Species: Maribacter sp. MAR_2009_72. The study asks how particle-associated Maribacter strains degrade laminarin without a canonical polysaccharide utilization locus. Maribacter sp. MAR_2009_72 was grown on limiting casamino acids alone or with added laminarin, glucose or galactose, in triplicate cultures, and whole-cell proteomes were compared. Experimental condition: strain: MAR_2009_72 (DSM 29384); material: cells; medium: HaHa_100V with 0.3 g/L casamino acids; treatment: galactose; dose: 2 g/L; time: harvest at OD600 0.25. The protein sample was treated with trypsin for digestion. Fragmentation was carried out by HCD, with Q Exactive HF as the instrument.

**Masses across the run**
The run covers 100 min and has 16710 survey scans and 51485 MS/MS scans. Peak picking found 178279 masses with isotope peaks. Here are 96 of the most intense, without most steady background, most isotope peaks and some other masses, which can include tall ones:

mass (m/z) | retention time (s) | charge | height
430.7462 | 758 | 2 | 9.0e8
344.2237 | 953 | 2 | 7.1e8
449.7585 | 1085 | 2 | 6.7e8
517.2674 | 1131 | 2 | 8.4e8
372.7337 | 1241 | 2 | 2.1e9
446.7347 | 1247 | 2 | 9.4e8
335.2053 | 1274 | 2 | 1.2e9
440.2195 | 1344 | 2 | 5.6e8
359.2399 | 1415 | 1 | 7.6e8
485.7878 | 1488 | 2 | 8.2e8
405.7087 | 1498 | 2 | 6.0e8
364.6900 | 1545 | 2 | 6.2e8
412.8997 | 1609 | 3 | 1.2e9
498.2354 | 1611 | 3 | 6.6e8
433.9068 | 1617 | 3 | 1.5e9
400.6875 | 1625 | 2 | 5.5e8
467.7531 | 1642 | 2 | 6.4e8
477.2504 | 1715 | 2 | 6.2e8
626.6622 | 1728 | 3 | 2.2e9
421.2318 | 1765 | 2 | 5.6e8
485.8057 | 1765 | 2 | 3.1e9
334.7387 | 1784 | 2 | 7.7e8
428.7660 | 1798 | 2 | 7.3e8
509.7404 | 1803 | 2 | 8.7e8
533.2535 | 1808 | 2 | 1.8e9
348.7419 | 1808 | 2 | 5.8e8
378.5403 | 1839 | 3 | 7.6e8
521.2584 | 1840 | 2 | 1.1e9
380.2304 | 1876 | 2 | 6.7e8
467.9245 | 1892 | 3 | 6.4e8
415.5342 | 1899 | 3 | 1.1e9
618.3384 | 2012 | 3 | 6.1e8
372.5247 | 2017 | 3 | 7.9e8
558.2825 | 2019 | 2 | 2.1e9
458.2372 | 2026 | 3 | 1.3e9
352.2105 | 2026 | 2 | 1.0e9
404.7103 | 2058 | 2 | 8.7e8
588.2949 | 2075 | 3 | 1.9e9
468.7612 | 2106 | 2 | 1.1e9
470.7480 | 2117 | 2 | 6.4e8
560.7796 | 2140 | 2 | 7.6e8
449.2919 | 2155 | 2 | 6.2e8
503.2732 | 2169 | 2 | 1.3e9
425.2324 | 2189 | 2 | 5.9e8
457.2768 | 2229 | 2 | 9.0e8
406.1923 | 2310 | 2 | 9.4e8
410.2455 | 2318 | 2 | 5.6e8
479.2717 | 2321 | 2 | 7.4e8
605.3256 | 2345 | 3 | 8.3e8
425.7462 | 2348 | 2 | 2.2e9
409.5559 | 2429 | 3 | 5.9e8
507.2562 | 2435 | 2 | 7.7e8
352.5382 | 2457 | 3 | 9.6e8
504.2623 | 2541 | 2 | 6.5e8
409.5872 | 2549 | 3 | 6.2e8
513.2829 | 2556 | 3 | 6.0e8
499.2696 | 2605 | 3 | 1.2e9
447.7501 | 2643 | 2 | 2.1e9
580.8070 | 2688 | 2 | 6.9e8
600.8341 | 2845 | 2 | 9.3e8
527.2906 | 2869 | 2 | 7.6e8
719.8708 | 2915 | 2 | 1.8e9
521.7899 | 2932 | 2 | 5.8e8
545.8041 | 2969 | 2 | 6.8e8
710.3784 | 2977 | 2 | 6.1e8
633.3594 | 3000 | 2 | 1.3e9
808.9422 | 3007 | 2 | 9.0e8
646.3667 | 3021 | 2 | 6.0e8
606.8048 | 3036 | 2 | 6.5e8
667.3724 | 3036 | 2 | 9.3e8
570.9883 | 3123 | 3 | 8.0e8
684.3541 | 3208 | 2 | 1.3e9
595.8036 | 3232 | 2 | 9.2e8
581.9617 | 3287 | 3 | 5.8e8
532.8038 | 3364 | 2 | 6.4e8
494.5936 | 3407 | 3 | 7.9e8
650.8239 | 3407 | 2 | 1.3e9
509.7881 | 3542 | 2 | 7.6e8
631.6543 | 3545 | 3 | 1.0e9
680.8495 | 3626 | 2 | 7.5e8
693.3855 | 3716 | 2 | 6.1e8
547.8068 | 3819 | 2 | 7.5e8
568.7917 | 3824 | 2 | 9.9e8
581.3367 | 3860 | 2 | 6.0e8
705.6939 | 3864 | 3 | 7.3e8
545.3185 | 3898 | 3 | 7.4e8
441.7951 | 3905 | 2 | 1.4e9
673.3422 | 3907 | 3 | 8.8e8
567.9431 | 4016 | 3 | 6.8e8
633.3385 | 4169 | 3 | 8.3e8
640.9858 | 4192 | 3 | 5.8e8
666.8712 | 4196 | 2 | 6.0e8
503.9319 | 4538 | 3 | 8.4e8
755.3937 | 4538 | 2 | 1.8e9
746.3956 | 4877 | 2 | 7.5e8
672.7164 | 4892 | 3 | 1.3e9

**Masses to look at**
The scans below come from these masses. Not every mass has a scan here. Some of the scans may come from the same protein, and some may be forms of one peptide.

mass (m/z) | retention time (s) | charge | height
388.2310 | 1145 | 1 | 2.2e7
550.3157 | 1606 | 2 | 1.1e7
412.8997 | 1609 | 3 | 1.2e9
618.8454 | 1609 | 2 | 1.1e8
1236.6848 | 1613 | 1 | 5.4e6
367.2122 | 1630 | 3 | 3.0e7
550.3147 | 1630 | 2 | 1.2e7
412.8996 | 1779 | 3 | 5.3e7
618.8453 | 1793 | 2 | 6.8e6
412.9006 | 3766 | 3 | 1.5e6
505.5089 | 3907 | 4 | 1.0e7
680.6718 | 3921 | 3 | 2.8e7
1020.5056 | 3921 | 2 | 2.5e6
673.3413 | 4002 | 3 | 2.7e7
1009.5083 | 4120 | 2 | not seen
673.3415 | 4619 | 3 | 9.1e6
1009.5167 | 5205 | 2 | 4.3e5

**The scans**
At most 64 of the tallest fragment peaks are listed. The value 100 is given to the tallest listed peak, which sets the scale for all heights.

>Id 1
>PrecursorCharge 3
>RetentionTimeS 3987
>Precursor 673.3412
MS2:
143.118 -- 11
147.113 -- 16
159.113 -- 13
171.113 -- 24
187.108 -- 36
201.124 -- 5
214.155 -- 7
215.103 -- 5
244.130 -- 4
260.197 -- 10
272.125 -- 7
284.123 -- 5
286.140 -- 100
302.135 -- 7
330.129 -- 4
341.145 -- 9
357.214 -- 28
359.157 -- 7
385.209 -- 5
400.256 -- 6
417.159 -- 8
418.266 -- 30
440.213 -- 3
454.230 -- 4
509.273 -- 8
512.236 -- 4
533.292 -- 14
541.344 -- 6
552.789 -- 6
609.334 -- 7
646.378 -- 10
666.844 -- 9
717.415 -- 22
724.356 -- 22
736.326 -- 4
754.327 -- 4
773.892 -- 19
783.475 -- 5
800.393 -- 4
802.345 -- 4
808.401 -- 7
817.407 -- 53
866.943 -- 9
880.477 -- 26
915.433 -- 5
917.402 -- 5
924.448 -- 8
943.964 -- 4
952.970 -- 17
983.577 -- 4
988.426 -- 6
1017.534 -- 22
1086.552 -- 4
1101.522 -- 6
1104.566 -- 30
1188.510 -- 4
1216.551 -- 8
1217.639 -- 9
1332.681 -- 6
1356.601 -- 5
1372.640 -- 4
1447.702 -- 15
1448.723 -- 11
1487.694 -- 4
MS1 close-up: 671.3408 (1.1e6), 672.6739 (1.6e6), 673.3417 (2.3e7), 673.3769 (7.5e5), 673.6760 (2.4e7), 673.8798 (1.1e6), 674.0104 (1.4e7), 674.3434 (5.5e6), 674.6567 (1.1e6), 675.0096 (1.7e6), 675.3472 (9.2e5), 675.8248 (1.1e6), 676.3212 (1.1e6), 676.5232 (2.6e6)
Peptide call: LGDVSVDDLSHYAIDGTIK, probability 0.99
Protein: Outer membrane protein OmpA (SAMN05192545_3571, A0ABY0UYE1, Maribacter dokdonensis)
Assignments:
  143.118 a_2
  147.113 y_1
  159.113 int. VS-CO
  171.113 b_2
  187.108 int. VS
  201.124 y_4-NH3^2
  215.103 int. DV
  260.197 y_2
  272.125 int. GDV
  284.123 int. DVS-H2O
  286.140 b_3
  302.135 int. DVS
  330.129 int. VDD
  357.214 a_4
  359.157 int. GDVS
  385.209 b_4
  400.256 y_4-H2O
  417.159 int. SVDD
  418.266 y_4
  454.230 b_5-H2O
  509.273 y_9^2
  533.292 y_5
  552.789 y_10^2
  609.334 y_11^2
  646.378 y_6
  666.844 y_12^2
  717.415 y_7
  724.356 y_13^2
  773.892 y_14^2
  808.401 y_15-H2O^2
  817.407 y_15^2
  866.943 y_16^2
  880.477 y_8
  924.448 y_17^2
  943.964 y_18-H2O^2
  952.970 y_18^2
  1017.534 y_9
  1086.552 y_10-H2O
  1104.566 y_10
  1332.681 y_12
  1372.640 b_13
  1447.702 y_13

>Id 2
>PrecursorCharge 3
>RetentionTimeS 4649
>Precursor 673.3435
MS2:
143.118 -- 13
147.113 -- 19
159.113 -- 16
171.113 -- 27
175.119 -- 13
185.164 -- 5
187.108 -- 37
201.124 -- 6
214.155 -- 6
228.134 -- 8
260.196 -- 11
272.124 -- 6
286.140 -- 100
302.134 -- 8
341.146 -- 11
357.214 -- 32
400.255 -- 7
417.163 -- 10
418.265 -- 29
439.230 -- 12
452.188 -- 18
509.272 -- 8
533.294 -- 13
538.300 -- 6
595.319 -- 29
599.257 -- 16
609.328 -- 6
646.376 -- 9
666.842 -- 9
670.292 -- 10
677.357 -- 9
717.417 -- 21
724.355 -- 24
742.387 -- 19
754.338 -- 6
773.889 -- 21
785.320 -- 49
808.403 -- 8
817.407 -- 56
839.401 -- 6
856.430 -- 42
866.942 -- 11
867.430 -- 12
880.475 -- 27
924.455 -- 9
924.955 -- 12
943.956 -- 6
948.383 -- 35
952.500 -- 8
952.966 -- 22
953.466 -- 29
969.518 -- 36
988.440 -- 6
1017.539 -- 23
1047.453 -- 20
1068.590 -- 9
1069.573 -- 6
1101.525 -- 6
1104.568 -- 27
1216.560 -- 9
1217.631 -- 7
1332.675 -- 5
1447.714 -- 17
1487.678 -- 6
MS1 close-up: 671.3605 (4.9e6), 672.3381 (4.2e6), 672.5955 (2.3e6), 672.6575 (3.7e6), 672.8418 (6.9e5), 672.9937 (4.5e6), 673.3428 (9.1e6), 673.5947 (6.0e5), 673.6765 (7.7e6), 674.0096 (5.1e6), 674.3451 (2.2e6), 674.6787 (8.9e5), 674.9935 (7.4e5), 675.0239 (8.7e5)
The same precursor as scan 1, but 11 min later. Shared peaks include scan 1's y_12^2, y_13, y_13^2, y_14^2, y_15^2, y_16^2, y_17^2 and y_18^2.
Peptide call: LGDVSVDDLSHYAIDGTIK, probability 0.99
Protein: Outer membrane protein OmpA (SAMN05192545_3571, A0ABY0UYE1, Maribacter dokdonensis)
Assignments:
  143.118 a_2
  147.113 y_1
  159.113 int. VS-CO
  171.113 b_2
  187.108 int. VS
  201.124 y_4-NH3^2
  260.196 y_2
  272.124 int. GDV
  286.140 b_3
  302.134 int. DVS
  400.255 y_4-H2O
  417.163 int. SVDD
  418.265 y_4
  509.272 y_9^2
  533.294 y_5
  609.328 y_11^2
  646.376 y_6
  666.842 y_12^2
  717.417 y_7
  724.355 y_13^2
  773.889 y_14^2
  808.403 y_15-H2O^2
  817.407 y_15^2
  866.942 y_16^2
  880.475 y_8
  924.455 y_17^2
  924.955 y_17^2 iso1
  943.956 y_18-H2O^2
  952.966 y_18^2
  953.466 y_18^2 iso1
  1017.539 y_9
  1104.568 y_10
  1332.675 y_12
  1447.714 y_13

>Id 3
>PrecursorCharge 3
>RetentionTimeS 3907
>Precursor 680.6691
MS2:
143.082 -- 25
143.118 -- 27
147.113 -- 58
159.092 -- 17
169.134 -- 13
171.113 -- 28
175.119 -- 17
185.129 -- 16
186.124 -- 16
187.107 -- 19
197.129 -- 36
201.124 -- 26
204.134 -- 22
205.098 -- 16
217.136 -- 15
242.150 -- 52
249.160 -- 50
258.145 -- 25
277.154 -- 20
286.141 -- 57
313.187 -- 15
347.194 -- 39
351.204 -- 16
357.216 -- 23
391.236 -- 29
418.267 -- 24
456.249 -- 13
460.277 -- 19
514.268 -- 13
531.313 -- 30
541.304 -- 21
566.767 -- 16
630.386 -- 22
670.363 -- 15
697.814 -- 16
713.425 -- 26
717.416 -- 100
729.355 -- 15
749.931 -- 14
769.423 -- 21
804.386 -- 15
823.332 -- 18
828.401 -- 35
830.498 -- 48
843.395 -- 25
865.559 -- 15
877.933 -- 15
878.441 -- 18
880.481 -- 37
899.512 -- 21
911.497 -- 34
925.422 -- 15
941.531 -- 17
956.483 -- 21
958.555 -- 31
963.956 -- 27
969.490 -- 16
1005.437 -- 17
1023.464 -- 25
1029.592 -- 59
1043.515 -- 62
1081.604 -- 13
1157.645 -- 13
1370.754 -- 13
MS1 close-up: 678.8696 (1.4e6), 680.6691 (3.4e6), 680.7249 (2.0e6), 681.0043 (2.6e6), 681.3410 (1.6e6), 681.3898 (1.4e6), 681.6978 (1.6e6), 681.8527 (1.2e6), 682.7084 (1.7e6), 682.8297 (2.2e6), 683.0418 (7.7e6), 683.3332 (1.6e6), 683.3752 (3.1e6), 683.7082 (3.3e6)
Relative to scan 2, this peptide measures about 21.98 Da heavier. Shared peaks include that scan's b_2, b_3, y_1, y_4, y_7 and y_8. Moved by the same mass, divided by the ion's charge: scan 2's y_15^2 to 828.401, y_16^2 to 877.933, y_18^2 to 963.956.
Peptide call: LGDVSVDDLSHYAIDGTIK and a sodium ion in place of a proton (+21.982 Da), position not fixed by the fragments, probability 0.90
Protein: Outer membrane protein OmpA (SAMN05192545_3571, A0ABY0UYE1, Maribacter dokdonensis)
Assignments:
  143.118 a_2
  147.113 y_1
  171.113 b_2
  201.124 y_4-NH3^2
  258.145 a_3
  286.141 b_3
  418.267 y_4
  697.814 b_13^2
  717.416 y_7
  828.401 y_15^2
  877.933 y_16^2
  878.441 y_16^2 iso1
  880.481 y_8
  963.956 y_18^2
  1023.464 b_10

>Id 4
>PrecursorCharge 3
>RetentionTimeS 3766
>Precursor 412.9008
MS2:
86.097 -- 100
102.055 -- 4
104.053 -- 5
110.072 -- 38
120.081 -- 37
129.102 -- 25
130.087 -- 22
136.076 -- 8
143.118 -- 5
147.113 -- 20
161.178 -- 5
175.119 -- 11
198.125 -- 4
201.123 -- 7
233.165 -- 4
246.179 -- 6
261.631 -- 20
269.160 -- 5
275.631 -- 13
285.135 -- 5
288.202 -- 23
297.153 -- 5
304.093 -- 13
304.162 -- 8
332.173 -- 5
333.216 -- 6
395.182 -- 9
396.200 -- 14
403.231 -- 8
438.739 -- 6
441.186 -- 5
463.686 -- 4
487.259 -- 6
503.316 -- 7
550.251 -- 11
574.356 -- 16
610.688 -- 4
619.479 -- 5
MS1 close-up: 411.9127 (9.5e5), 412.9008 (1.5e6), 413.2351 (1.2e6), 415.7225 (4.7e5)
Peptide call: HFQHLAGISVK, probability 0.99
Protein: Outer membrane protein OmpA (SAMN05192545_3571, A0ABY0UYE1, Maribacter dokdonensis)
Assignments:
  86.097 immonium L/I
  110.072 immonium H
  120.081 immonium F
  129.102 y_1-H2O
  130.087 y_1-NH3
  147.113 y_1
  201.123 int. IS
  246.179 y_2
  275.631 b_4^2
  285.135 b_2
  332.173 b_5^2
  333.216 y_3
  395.182 b_3-H2O
  396.200 b_7^2
  487.259 b_9-H2O^2
  503.316 y_5
  550.251 b_4
  574.356 y_6

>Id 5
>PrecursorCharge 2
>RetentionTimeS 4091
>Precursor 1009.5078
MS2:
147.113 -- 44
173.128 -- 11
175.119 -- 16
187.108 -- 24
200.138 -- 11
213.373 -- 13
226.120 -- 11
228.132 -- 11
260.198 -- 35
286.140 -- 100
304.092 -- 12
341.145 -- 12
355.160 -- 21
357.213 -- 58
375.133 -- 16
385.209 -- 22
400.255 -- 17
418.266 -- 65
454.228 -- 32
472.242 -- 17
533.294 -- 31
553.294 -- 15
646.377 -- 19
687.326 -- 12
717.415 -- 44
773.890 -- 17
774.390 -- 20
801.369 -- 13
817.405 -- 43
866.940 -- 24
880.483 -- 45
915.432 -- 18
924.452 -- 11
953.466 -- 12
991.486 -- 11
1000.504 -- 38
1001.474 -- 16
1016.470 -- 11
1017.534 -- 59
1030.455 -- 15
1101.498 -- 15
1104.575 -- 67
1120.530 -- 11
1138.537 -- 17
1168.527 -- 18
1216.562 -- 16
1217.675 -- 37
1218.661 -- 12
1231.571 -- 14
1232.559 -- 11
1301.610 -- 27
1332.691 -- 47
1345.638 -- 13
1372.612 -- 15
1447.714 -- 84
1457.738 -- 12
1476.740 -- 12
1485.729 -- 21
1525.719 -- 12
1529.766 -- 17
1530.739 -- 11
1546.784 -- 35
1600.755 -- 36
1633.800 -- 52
The same neutral mass as scan 1, in a different charge state, but 2 min later. Shared peaks include scan 1's y_9, y_10, y_12, y_13, y_14^2, y_15^2, y_16^2 and y_17^2.
Peptide call: LGDVSVDDLSHYAIDGTIK, probability 0.99
Protein: Outer membrane protein OmpA (SAMN05192545_3571, A0ABY0UYE1, Maribacter dokdonensis)
Assignments:
  147.113 y_1
  187.108 int. VS
  260.198 y_2
  286.140 b_3
  357.213 a_4
  385.209 b_4
  400.255 y_4-H2O
  418.266 y_4
  454.228 b_5-H2O
  472.242 b_5
  533.294 y_5
  553.294 b_6-H2O
  646.377 y_6
  717.415 y_7
  773.890 y_14^2
  774.390 y_14^2 iso1
  801.369 b_8
  817.405 y_15^2
  866.940 y_16^2
  880.483 y_8
  915.432 y_17-H2O^2
  924.452 y_17^2
  1000.504 precursor-H2O^2
  1001.474 b_10
  1017.534 y_9
  1104.575 y_10
  1120.530 b_11-H2O
  1138.537 b_11
  1217.675 y_11
  1301.610 b_12
  1332.691 y_12
  1372.612 b_13
  1447.714 y_13
  1457.738 a_14
  1485.729 b_14
  1529.766 y_14-NH3
  1546.784 y_14
  1600.755 b_15
  1633.800 y_15

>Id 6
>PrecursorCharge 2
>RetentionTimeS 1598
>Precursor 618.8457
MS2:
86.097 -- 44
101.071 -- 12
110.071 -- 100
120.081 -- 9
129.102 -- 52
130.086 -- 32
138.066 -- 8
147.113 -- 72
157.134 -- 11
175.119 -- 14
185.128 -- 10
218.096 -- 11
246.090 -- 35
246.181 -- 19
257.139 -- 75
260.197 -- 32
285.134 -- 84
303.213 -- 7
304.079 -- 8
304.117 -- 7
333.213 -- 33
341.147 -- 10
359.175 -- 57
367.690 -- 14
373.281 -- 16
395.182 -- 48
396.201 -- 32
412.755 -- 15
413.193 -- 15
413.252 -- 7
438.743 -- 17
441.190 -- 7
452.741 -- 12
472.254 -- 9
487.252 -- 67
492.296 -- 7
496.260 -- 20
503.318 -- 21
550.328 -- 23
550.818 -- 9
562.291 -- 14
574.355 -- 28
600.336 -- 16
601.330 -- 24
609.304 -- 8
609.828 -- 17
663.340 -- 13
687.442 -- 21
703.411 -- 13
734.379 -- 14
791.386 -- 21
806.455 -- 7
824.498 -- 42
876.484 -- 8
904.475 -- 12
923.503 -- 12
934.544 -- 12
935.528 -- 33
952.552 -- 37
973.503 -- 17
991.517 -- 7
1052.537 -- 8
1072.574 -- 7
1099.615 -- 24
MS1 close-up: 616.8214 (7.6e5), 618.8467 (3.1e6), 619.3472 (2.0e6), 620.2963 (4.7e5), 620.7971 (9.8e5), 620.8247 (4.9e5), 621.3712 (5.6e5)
The same neutral mass as scan 4, in a different charge state, but 36 min earlier. Recurring here: scan 4's b_2, b_7^2, y_1, y_2, y_3, y_5 and y_6.
Peptide call: HFQHLAGISVK, probability 0.99
Protein: Outer membrane protein OmpA (SAMN05192545_3571, A0ABY0UYE1, Maribacter dokdonensis)
Assignments:
  86.097 immonium L/I
  101.071 immonium Q
  110.071 immonium H
  120.081 immonium F
  129.102 y_1-H2O
  130.086 y_1-NH3
  147.113 y_1
  157.134 int. LA-CO
  185.128 int. LA
  246.181 y_2
  257.139 a_2
  285.134 b_2
  333.213 y_3
  359.175 b_6-NH3^2
  367.690 b_6^2
  395.182 b_3-H2O
  396.201 b_7^2
  412.755 y_8^2
  413.193 b_3
  452.741 b_8^2
  487.252 b_9-H2O^2
  496.260 b_9^2
  503.318 y_5
  574.355 y_6
  663.340 b_5
  687.442 y_7
  734.379 b_6
  791.386 b_7
  824.498 y_8
  876.484 a_8
  904.475 b_8
  934.544 y_9-H2O
  935.528 y_9-NH3
  952.552 y_9
  973.503 b_9-H2O
  991.517 b_9
  1072.574 b_10-H2O
  1099.615 y_10

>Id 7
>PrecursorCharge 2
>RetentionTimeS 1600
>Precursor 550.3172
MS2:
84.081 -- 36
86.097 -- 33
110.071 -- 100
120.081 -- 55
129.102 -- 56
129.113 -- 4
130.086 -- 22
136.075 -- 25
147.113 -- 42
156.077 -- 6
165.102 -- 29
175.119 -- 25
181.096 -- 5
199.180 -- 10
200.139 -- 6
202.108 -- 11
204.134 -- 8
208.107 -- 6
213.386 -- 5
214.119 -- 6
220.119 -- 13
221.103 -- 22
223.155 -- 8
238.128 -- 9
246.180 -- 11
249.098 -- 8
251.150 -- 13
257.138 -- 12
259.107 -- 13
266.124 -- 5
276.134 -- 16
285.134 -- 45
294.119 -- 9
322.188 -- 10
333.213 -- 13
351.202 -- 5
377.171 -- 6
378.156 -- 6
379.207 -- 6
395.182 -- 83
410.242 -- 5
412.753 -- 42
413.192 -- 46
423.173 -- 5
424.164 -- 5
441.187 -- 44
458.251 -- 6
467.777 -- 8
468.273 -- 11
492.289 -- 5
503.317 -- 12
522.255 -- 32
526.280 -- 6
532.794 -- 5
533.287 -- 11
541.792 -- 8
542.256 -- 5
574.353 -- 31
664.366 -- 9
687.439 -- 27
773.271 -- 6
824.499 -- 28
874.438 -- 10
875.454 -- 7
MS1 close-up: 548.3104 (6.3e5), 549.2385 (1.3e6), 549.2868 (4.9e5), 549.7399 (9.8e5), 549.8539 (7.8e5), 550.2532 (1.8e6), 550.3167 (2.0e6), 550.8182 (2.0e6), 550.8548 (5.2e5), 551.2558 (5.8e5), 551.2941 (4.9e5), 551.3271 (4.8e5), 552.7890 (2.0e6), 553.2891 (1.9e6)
Compared with scan 6, this peptide measures about 137.06 Da lighter. Recurring here: scan 6's y_1, y_2, y_3, y_5, y_6, y_7, y_8 and y_8^2. Shifted by that mass: that scan's b_3 to 276.134 (b_2 here), b_5 to 526.280 (b_4 here).
Peptide call: FQHLAGISVK, probability 0.99
Protein: Outer membrane protein OmpA (SAMN05192545_3571, A0ABY0UYE1, Maribacter dokdonensis)
Assignments:
  84.081 immonium K-NH3
  86.097 immonium L/I
  110.071 immonium H
  120.081 immonium F
  129.102 y_1-H2O
  130.086 y_1-NH3
  147.113 y_1
  223.155 int. HL-CO
  238.128 int. QH-CO
  246.180 y_2
  251.150 int. HL
  259.107 b_2-NH3
  266.124 int. QH
  276.134 b_2
  322.188 int. HLA
  333.213 y_3
  379.207 int. QHL
  395.182 b_3-H2O
  412.753 y_8^2
  413.192 b_3
  467.777 y_9-H2O^2
  468.273 y_9-NH3^2
  503.317 y_5
  526.280 b_4
  574.353 y_6
  687.439 y_7
  824.499 y_8

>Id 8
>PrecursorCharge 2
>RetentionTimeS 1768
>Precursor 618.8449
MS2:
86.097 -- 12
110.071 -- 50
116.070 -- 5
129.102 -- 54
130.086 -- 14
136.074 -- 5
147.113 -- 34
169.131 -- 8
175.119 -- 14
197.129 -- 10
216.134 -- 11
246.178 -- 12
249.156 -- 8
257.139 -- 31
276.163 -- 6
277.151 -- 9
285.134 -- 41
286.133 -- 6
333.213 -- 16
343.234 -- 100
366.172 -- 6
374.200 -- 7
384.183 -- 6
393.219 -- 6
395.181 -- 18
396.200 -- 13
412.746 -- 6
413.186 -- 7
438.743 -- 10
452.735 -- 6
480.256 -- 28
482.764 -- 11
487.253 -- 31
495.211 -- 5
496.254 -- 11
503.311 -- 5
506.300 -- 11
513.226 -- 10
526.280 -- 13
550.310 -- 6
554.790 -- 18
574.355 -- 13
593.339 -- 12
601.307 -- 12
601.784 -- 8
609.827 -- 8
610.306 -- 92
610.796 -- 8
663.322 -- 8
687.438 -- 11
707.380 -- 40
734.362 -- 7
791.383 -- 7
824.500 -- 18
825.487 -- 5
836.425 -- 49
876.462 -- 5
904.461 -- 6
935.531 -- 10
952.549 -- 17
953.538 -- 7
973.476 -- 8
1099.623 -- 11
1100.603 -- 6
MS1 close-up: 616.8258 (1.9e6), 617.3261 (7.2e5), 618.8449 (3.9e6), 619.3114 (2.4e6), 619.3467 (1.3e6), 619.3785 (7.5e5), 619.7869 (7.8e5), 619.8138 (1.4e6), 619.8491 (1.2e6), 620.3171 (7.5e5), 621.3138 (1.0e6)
The same precursor as scan 6, but 3 min later. The peaks in common include scan 6's y_3, y_5, y_6, y_7, y_8, y_8^2, y_9 and y_10.
Peptide call: HFQHLAGISVK, probability 0.99
Protein: Outer membrane protein OmpA (SAMN05192545_3571, A0ABY0UYE1, Maribacter dokdonensis)
Assignments:
  86.097 immonium L/I
  110.071 immonium H
  129.102 y_1-H2O
  130.086 y_1-NH3
  147.113 y_1
  246.178 y_2
  257.139 a_2
  285.134 b_2
  333.213 y_3
  395.181 b_3-H2O
  396.200 b_7^2
  412.746 y_8^2
  413.186 b_3
  452.735 b_8^2
  487.253 b_9-H2O^2
  496.254 b_9^2
  503.311 y_5
  550.310 y_10^2
  574.355 y_6
  609.827 precursor-H2O^2
  663.322 b_5
  687.438 y_7
  734.362 b_6
  791.383 b_7
  824.500 y_8
  904.461 b_8
  935.531 y_9-NH3
  952.549 y_9
  973.476 b_9-H2O
  1099.623 y_10

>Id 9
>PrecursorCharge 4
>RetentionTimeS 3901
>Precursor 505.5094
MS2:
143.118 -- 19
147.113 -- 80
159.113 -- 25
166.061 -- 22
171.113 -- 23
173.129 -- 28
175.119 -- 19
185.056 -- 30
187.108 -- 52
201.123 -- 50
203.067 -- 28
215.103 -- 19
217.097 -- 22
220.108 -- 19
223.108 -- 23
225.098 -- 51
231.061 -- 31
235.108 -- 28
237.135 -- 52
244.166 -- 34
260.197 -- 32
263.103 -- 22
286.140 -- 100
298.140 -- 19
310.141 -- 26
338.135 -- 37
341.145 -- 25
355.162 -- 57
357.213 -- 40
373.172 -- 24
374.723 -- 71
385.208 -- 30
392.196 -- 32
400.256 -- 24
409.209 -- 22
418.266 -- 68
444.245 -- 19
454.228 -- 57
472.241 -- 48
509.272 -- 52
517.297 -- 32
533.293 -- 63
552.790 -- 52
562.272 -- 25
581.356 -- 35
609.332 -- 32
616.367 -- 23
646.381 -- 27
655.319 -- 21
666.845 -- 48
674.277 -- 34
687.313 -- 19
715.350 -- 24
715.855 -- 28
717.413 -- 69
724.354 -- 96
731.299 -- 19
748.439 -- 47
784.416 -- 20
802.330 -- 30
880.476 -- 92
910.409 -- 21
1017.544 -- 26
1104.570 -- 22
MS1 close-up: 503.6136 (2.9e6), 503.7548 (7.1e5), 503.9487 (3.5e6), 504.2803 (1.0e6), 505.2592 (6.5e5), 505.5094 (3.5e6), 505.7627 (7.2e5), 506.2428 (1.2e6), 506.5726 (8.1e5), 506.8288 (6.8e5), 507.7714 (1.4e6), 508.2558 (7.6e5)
Peptide call: LGDVSVDDLSHYAIDGTIK selected as M+1, probability 0.99
Protein: Outer membrane protein OmpA (SAMN05192545_3571, A0ABY0UYE1, Maribacter dokdonensis)
Assignments:
  143.118 a_2
  147.113 y_1
  159.113 int. VS-CO
  171.113 b_2
  187.108 int. VS
  201.123 y_4-NH3^2
  203.067 int. DD-CO
  215.103 int. DV
  225.098 int. SH
  231.061 int. DD
  235.108 int. YA
  260.197 y_2
  286.140 b_3
  357.213 a_4
  385.208 b_4
  400.256 y_4-H2O
  418.266 y_4
  444.245 a_5
  454.228 b_5-H2O
  472.241 b_5
  509.272 y_9^2
  533.293 y_5
  552.790 y_10^2
  609.332 y_11^2
  646.381 y_6
  666.845 y_12^2
  715.350 y_13-H2O^2
  715.855 y_13-H2O^2 iso1
  717.413 y_7
  724.354 y_13^2
  880.476 y_8
  1017.544 y_9
  1104.570 y_10

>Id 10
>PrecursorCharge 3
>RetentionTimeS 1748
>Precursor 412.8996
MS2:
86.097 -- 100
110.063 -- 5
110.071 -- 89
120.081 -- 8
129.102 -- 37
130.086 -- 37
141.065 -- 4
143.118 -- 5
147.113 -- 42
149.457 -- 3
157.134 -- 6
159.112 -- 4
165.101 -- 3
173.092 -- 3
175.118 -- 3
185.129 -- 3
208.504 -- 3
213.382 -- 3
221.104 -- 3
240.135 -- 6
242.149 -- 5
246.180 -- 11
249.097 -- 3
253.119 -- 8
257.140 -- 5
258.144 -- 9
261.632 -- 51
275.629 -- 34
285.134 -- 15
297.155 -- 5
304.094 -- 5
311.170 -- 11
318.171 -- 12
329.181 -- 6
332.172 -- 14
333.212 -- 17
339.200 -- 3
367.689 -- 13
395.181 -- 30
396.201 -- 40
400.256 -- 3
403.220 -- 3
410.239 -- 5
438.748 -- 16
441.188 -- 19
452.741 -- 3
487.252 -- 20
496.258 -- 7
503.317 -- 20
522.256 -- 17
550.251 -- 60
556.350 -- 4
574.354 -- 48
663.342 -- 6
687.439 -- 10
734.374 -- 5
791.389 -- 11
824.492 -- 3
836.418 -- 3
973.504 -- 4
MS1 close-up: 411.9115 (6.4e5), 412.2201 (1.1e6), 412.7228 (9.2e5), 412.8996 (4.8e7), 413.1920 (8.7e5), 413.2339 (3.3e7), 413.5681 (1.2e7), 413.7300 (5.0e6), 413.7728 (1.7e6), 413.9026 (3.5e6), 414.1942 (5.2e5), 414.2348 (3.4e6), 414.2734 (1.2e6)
The same neutral mass as scan 6, in a different charge state, but 3 min later. Shared peaks include that scan's b_9^2, y_1, y_2, y_3, y_5, y_6, y_7 and y_8.
Peptide call: HFQHLAGISVK, probability 0.99
Protein: Outer membrane protein OmpA (SAMN05192545_3571, A0ABY0UYE1, Maribacter dokdonensis)
Assignments:
  86.097 immonium L/I
  110.071 immonium H
  120.081 immonium F
  129.102 y_1-H2O
  130.086 y_1-NH3
  147.113 y_1
  157.134 int. LA-CO
  185.129 int. LA
  240.135 int. GIS-H2O
  242.149 int. LAG
  246.180 y_2
  257.140 a_2
  258.144 int. GIS
  275.629 b_4^2
  285.134 b_2
  329.181 int. AGIS
  332.172 b_5^2
  333.212 y_3
  367.689 b_6^2
  395.181 b_3-H2O
  396.201 b_7^2
  452.741 b_8^2
  487.252 b_9-H2O^2
  496.258 b_9^2
  503.317 y_5
  522.256 a_4
  550.251 b_4
  574.354 y_6
  687.439 y_7
  734.374 b_6
  791.389 b_7
  824.492 y_8
  973.504 b_9-H2O

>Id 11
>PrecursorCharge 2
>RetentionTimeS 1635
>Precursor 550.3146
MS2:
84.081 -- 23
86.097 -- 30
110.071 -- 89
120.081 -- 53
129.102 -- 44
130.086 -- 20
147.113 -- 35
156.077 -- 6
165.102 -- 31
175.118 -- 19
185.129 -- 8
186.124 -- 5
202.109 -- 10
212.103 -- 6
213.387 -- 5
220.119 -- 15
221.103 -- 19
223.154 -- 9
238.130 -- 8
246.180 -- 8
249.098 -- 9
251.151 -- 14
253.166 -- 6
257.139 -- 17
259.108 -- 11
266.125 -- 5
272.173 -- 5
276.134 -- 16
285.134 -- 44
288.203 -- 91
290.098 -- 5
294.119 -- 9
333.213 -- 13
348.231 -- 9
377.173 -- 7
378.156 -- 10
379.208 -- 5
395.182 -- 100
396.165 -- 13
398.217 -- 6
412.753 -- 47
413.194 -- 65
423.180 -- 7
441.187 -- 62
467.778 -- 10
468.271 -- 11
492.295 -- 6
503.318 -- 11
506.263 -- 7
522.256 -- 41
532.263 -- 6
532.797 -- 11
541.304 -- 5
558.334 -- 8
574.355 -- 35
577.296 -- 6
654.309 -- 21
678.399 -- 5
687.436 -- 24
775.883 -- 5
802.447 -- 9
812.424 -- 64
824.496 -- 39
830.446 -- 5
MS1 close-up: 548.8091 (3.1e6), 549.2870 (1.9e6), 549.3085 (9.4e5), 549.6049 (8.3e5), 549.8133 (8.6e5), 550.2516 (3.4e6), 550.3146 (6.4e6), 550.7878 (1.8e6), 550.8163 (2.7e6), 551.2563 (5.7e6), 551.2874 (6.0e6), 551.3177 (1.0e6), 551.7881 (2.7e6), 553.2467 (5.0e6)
Same precursor as scan 7. The peaks in common include scan 7's y_1, y_2, y_3, y_5, y_6, y_7, y_8 and y_8^2.
Peptide call: FQHLAGISVK, probability 0.99
Protein: Outer membrane protein OmpA (SAMN05192545_3571, A0ABY0UYE1, Maribacter dokdonensis)
Assignments:
  84.081 immonium K-NH3
  86.097 immonium L/I
  110.071 immonium H
  120.081 immonium F
  129.102 y_1-H2O
  130.086 y_1-NH3
  147.113 y_1
  185.129 int. LA
  223.154 int. HL-CO
  238.130 int. QH-CO
  246.180 y_2
  251.151 int. HL
  259.108 b_2-NH3
  266.125 int. QH
  276.134 b_2
  333.213 y_3
  379.208 int. QHL
  395.182 b_3-H2O
  396.165 b_3-NH3
  412.753 y_8^2
  413.194 b_3
  467.778 y_9-H2O^2
  468.271 y_9-NH3^2
  503.318 y_5
  574.355 y_6
  687.436 y_7
  824.496 y_8

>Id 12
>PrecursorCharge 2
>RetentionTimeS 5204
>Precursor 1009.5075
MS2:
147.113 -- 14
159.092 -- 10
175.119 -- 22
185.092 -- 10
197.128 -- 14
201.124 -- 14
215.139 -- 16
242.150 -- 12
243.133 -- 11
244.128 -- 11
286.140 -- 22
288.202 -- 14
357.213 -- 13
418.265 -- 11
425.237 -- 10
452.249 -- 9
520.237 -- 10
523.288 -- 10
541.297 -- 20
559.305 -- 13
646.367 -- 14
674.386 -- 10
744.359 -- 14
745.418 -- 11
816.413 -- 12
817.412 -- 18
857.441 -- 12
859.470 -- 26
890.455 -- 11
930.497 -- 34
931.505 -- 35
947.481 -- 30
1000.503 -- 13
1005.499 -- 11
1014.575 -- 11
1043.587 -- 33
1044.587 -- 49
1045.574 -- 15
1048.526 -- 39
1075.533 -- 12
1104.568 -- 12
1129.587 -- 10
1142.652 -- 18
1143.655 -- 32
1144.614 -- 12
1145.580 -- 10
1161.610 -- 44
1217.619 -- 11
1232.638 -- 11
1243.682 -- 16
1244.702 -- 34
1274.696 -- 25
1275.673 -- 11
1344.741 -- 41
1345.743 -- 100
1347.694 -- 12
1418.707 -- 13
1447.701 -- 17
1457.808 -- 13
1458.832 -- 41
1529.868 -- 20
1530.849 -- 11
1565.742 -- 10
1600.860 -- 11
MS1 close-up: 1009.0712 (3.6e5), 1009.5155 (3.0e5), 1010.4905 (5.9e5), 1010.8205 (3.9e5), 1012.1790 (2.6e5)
Same precursor as scan 5, but 19 min later. Shared peaks include scan 5's b_3, y_1, y_4, y_10, y_13 and y_15^2.
Peptide call: LGDVSVDDLSHYAIDGTIK, probability 0.90
Protein: Outer membrane protein OmpA (SAMN05192545_3571, A0ABY0UYE1, Maribacter dokdonensis)
Assignments:
  147.113 y_1
  286.140 b_3
  418.265 y_4
  817.412 y_15^2
  1000.503 precursor-H2O^2
  1104.568 y_10
  1447.701 y_13

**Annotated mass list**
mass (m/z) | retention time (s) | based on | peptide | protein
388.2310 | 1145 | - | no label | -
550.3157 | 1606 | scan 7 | FQHLAGISVK | Outer membrane protein OmpA (A0ABY0UYE1)
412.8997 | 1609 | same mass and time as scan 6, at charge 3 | HFQHLAGISVK | Outer membrane protein OmpA (A0ABY0UYE1)
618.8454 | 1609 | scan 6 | HFQHLAGISVK | Outer membrane protein OmpA (A0ABY0UYE1)
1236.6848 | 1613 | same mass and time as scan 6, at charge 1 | HFQHLAGISVK | Outer membrane protein OmpA (A0ABY0UYE1)
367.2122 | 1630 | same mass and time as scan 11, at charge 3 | FQHLAGISVK | Outer membrane protein OmpA (A0ABY0UYE1)
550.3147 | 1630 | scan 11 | FQHLAGISVK | Outer membrane protein OmpA (A0ABY0UYE1)
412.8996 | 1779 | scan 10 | HFQHLAGISVK | Outer membrane protein OmpA (A0ABY0UYE1)
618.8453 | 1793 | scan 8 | HFQHLAGISVK | Outer membrane protein OmpA (A0ABY0UYE1)
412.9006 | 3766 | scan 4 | HFQHLAGISVK | Outer membrane protein OmpA (A0ABY0UYE1)
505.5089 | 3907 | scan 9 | LGDVSVDDLSHYAIDGTIK selected as M+1 | Outer membrane protein OmpA (A0ABY0UYE1)
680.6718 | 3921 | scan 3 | LGDVSVDDLSHYAIDGTIK and a sodium ion in place of a proton (+21.982 Da), position not fixed by the fragments | Outer membrane protein OmpA (A0ABY0UYE1)
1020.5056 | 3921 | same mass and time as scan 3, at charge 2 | LGDVSVDDLSHYAIDGTIK with a sodium ion in place of a proton (+21.982 Da); the site is not settled | Outer membrane protein OmpA (A0ABY0UYE1)
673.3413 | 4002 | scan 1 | LGDVSVDDLSHYAIDGTIK | Outer membrane protein OmpA (A0ABY0UYE1)
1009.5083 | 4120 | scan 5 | LGDVSVDDLSHYAIDGTIK | Outer membrane protein OmpA (A0ABY0UYE1)
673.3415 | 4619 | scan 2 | LGDVSVDDLSHYAIDGTIK | Outer membrane protein OmpA (A0ABY0UYE1)
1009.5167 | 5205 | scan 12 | LGDVSVDDLSHYAIDGTIK | Outer membrane protein OmpA (A0ABY0UYE1)

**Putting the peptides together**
- Scans 1, 2, 3, 4, 5, 6, 7, 8, 9, 10, 11 and 12: 3 peptides of Outer membrane protein OmpA (SAMN05192545_3571, A0ABY0UYE1, Maribacter dokdonensis). These scans cover residues 93-111 and 175-185 of its 447 residues.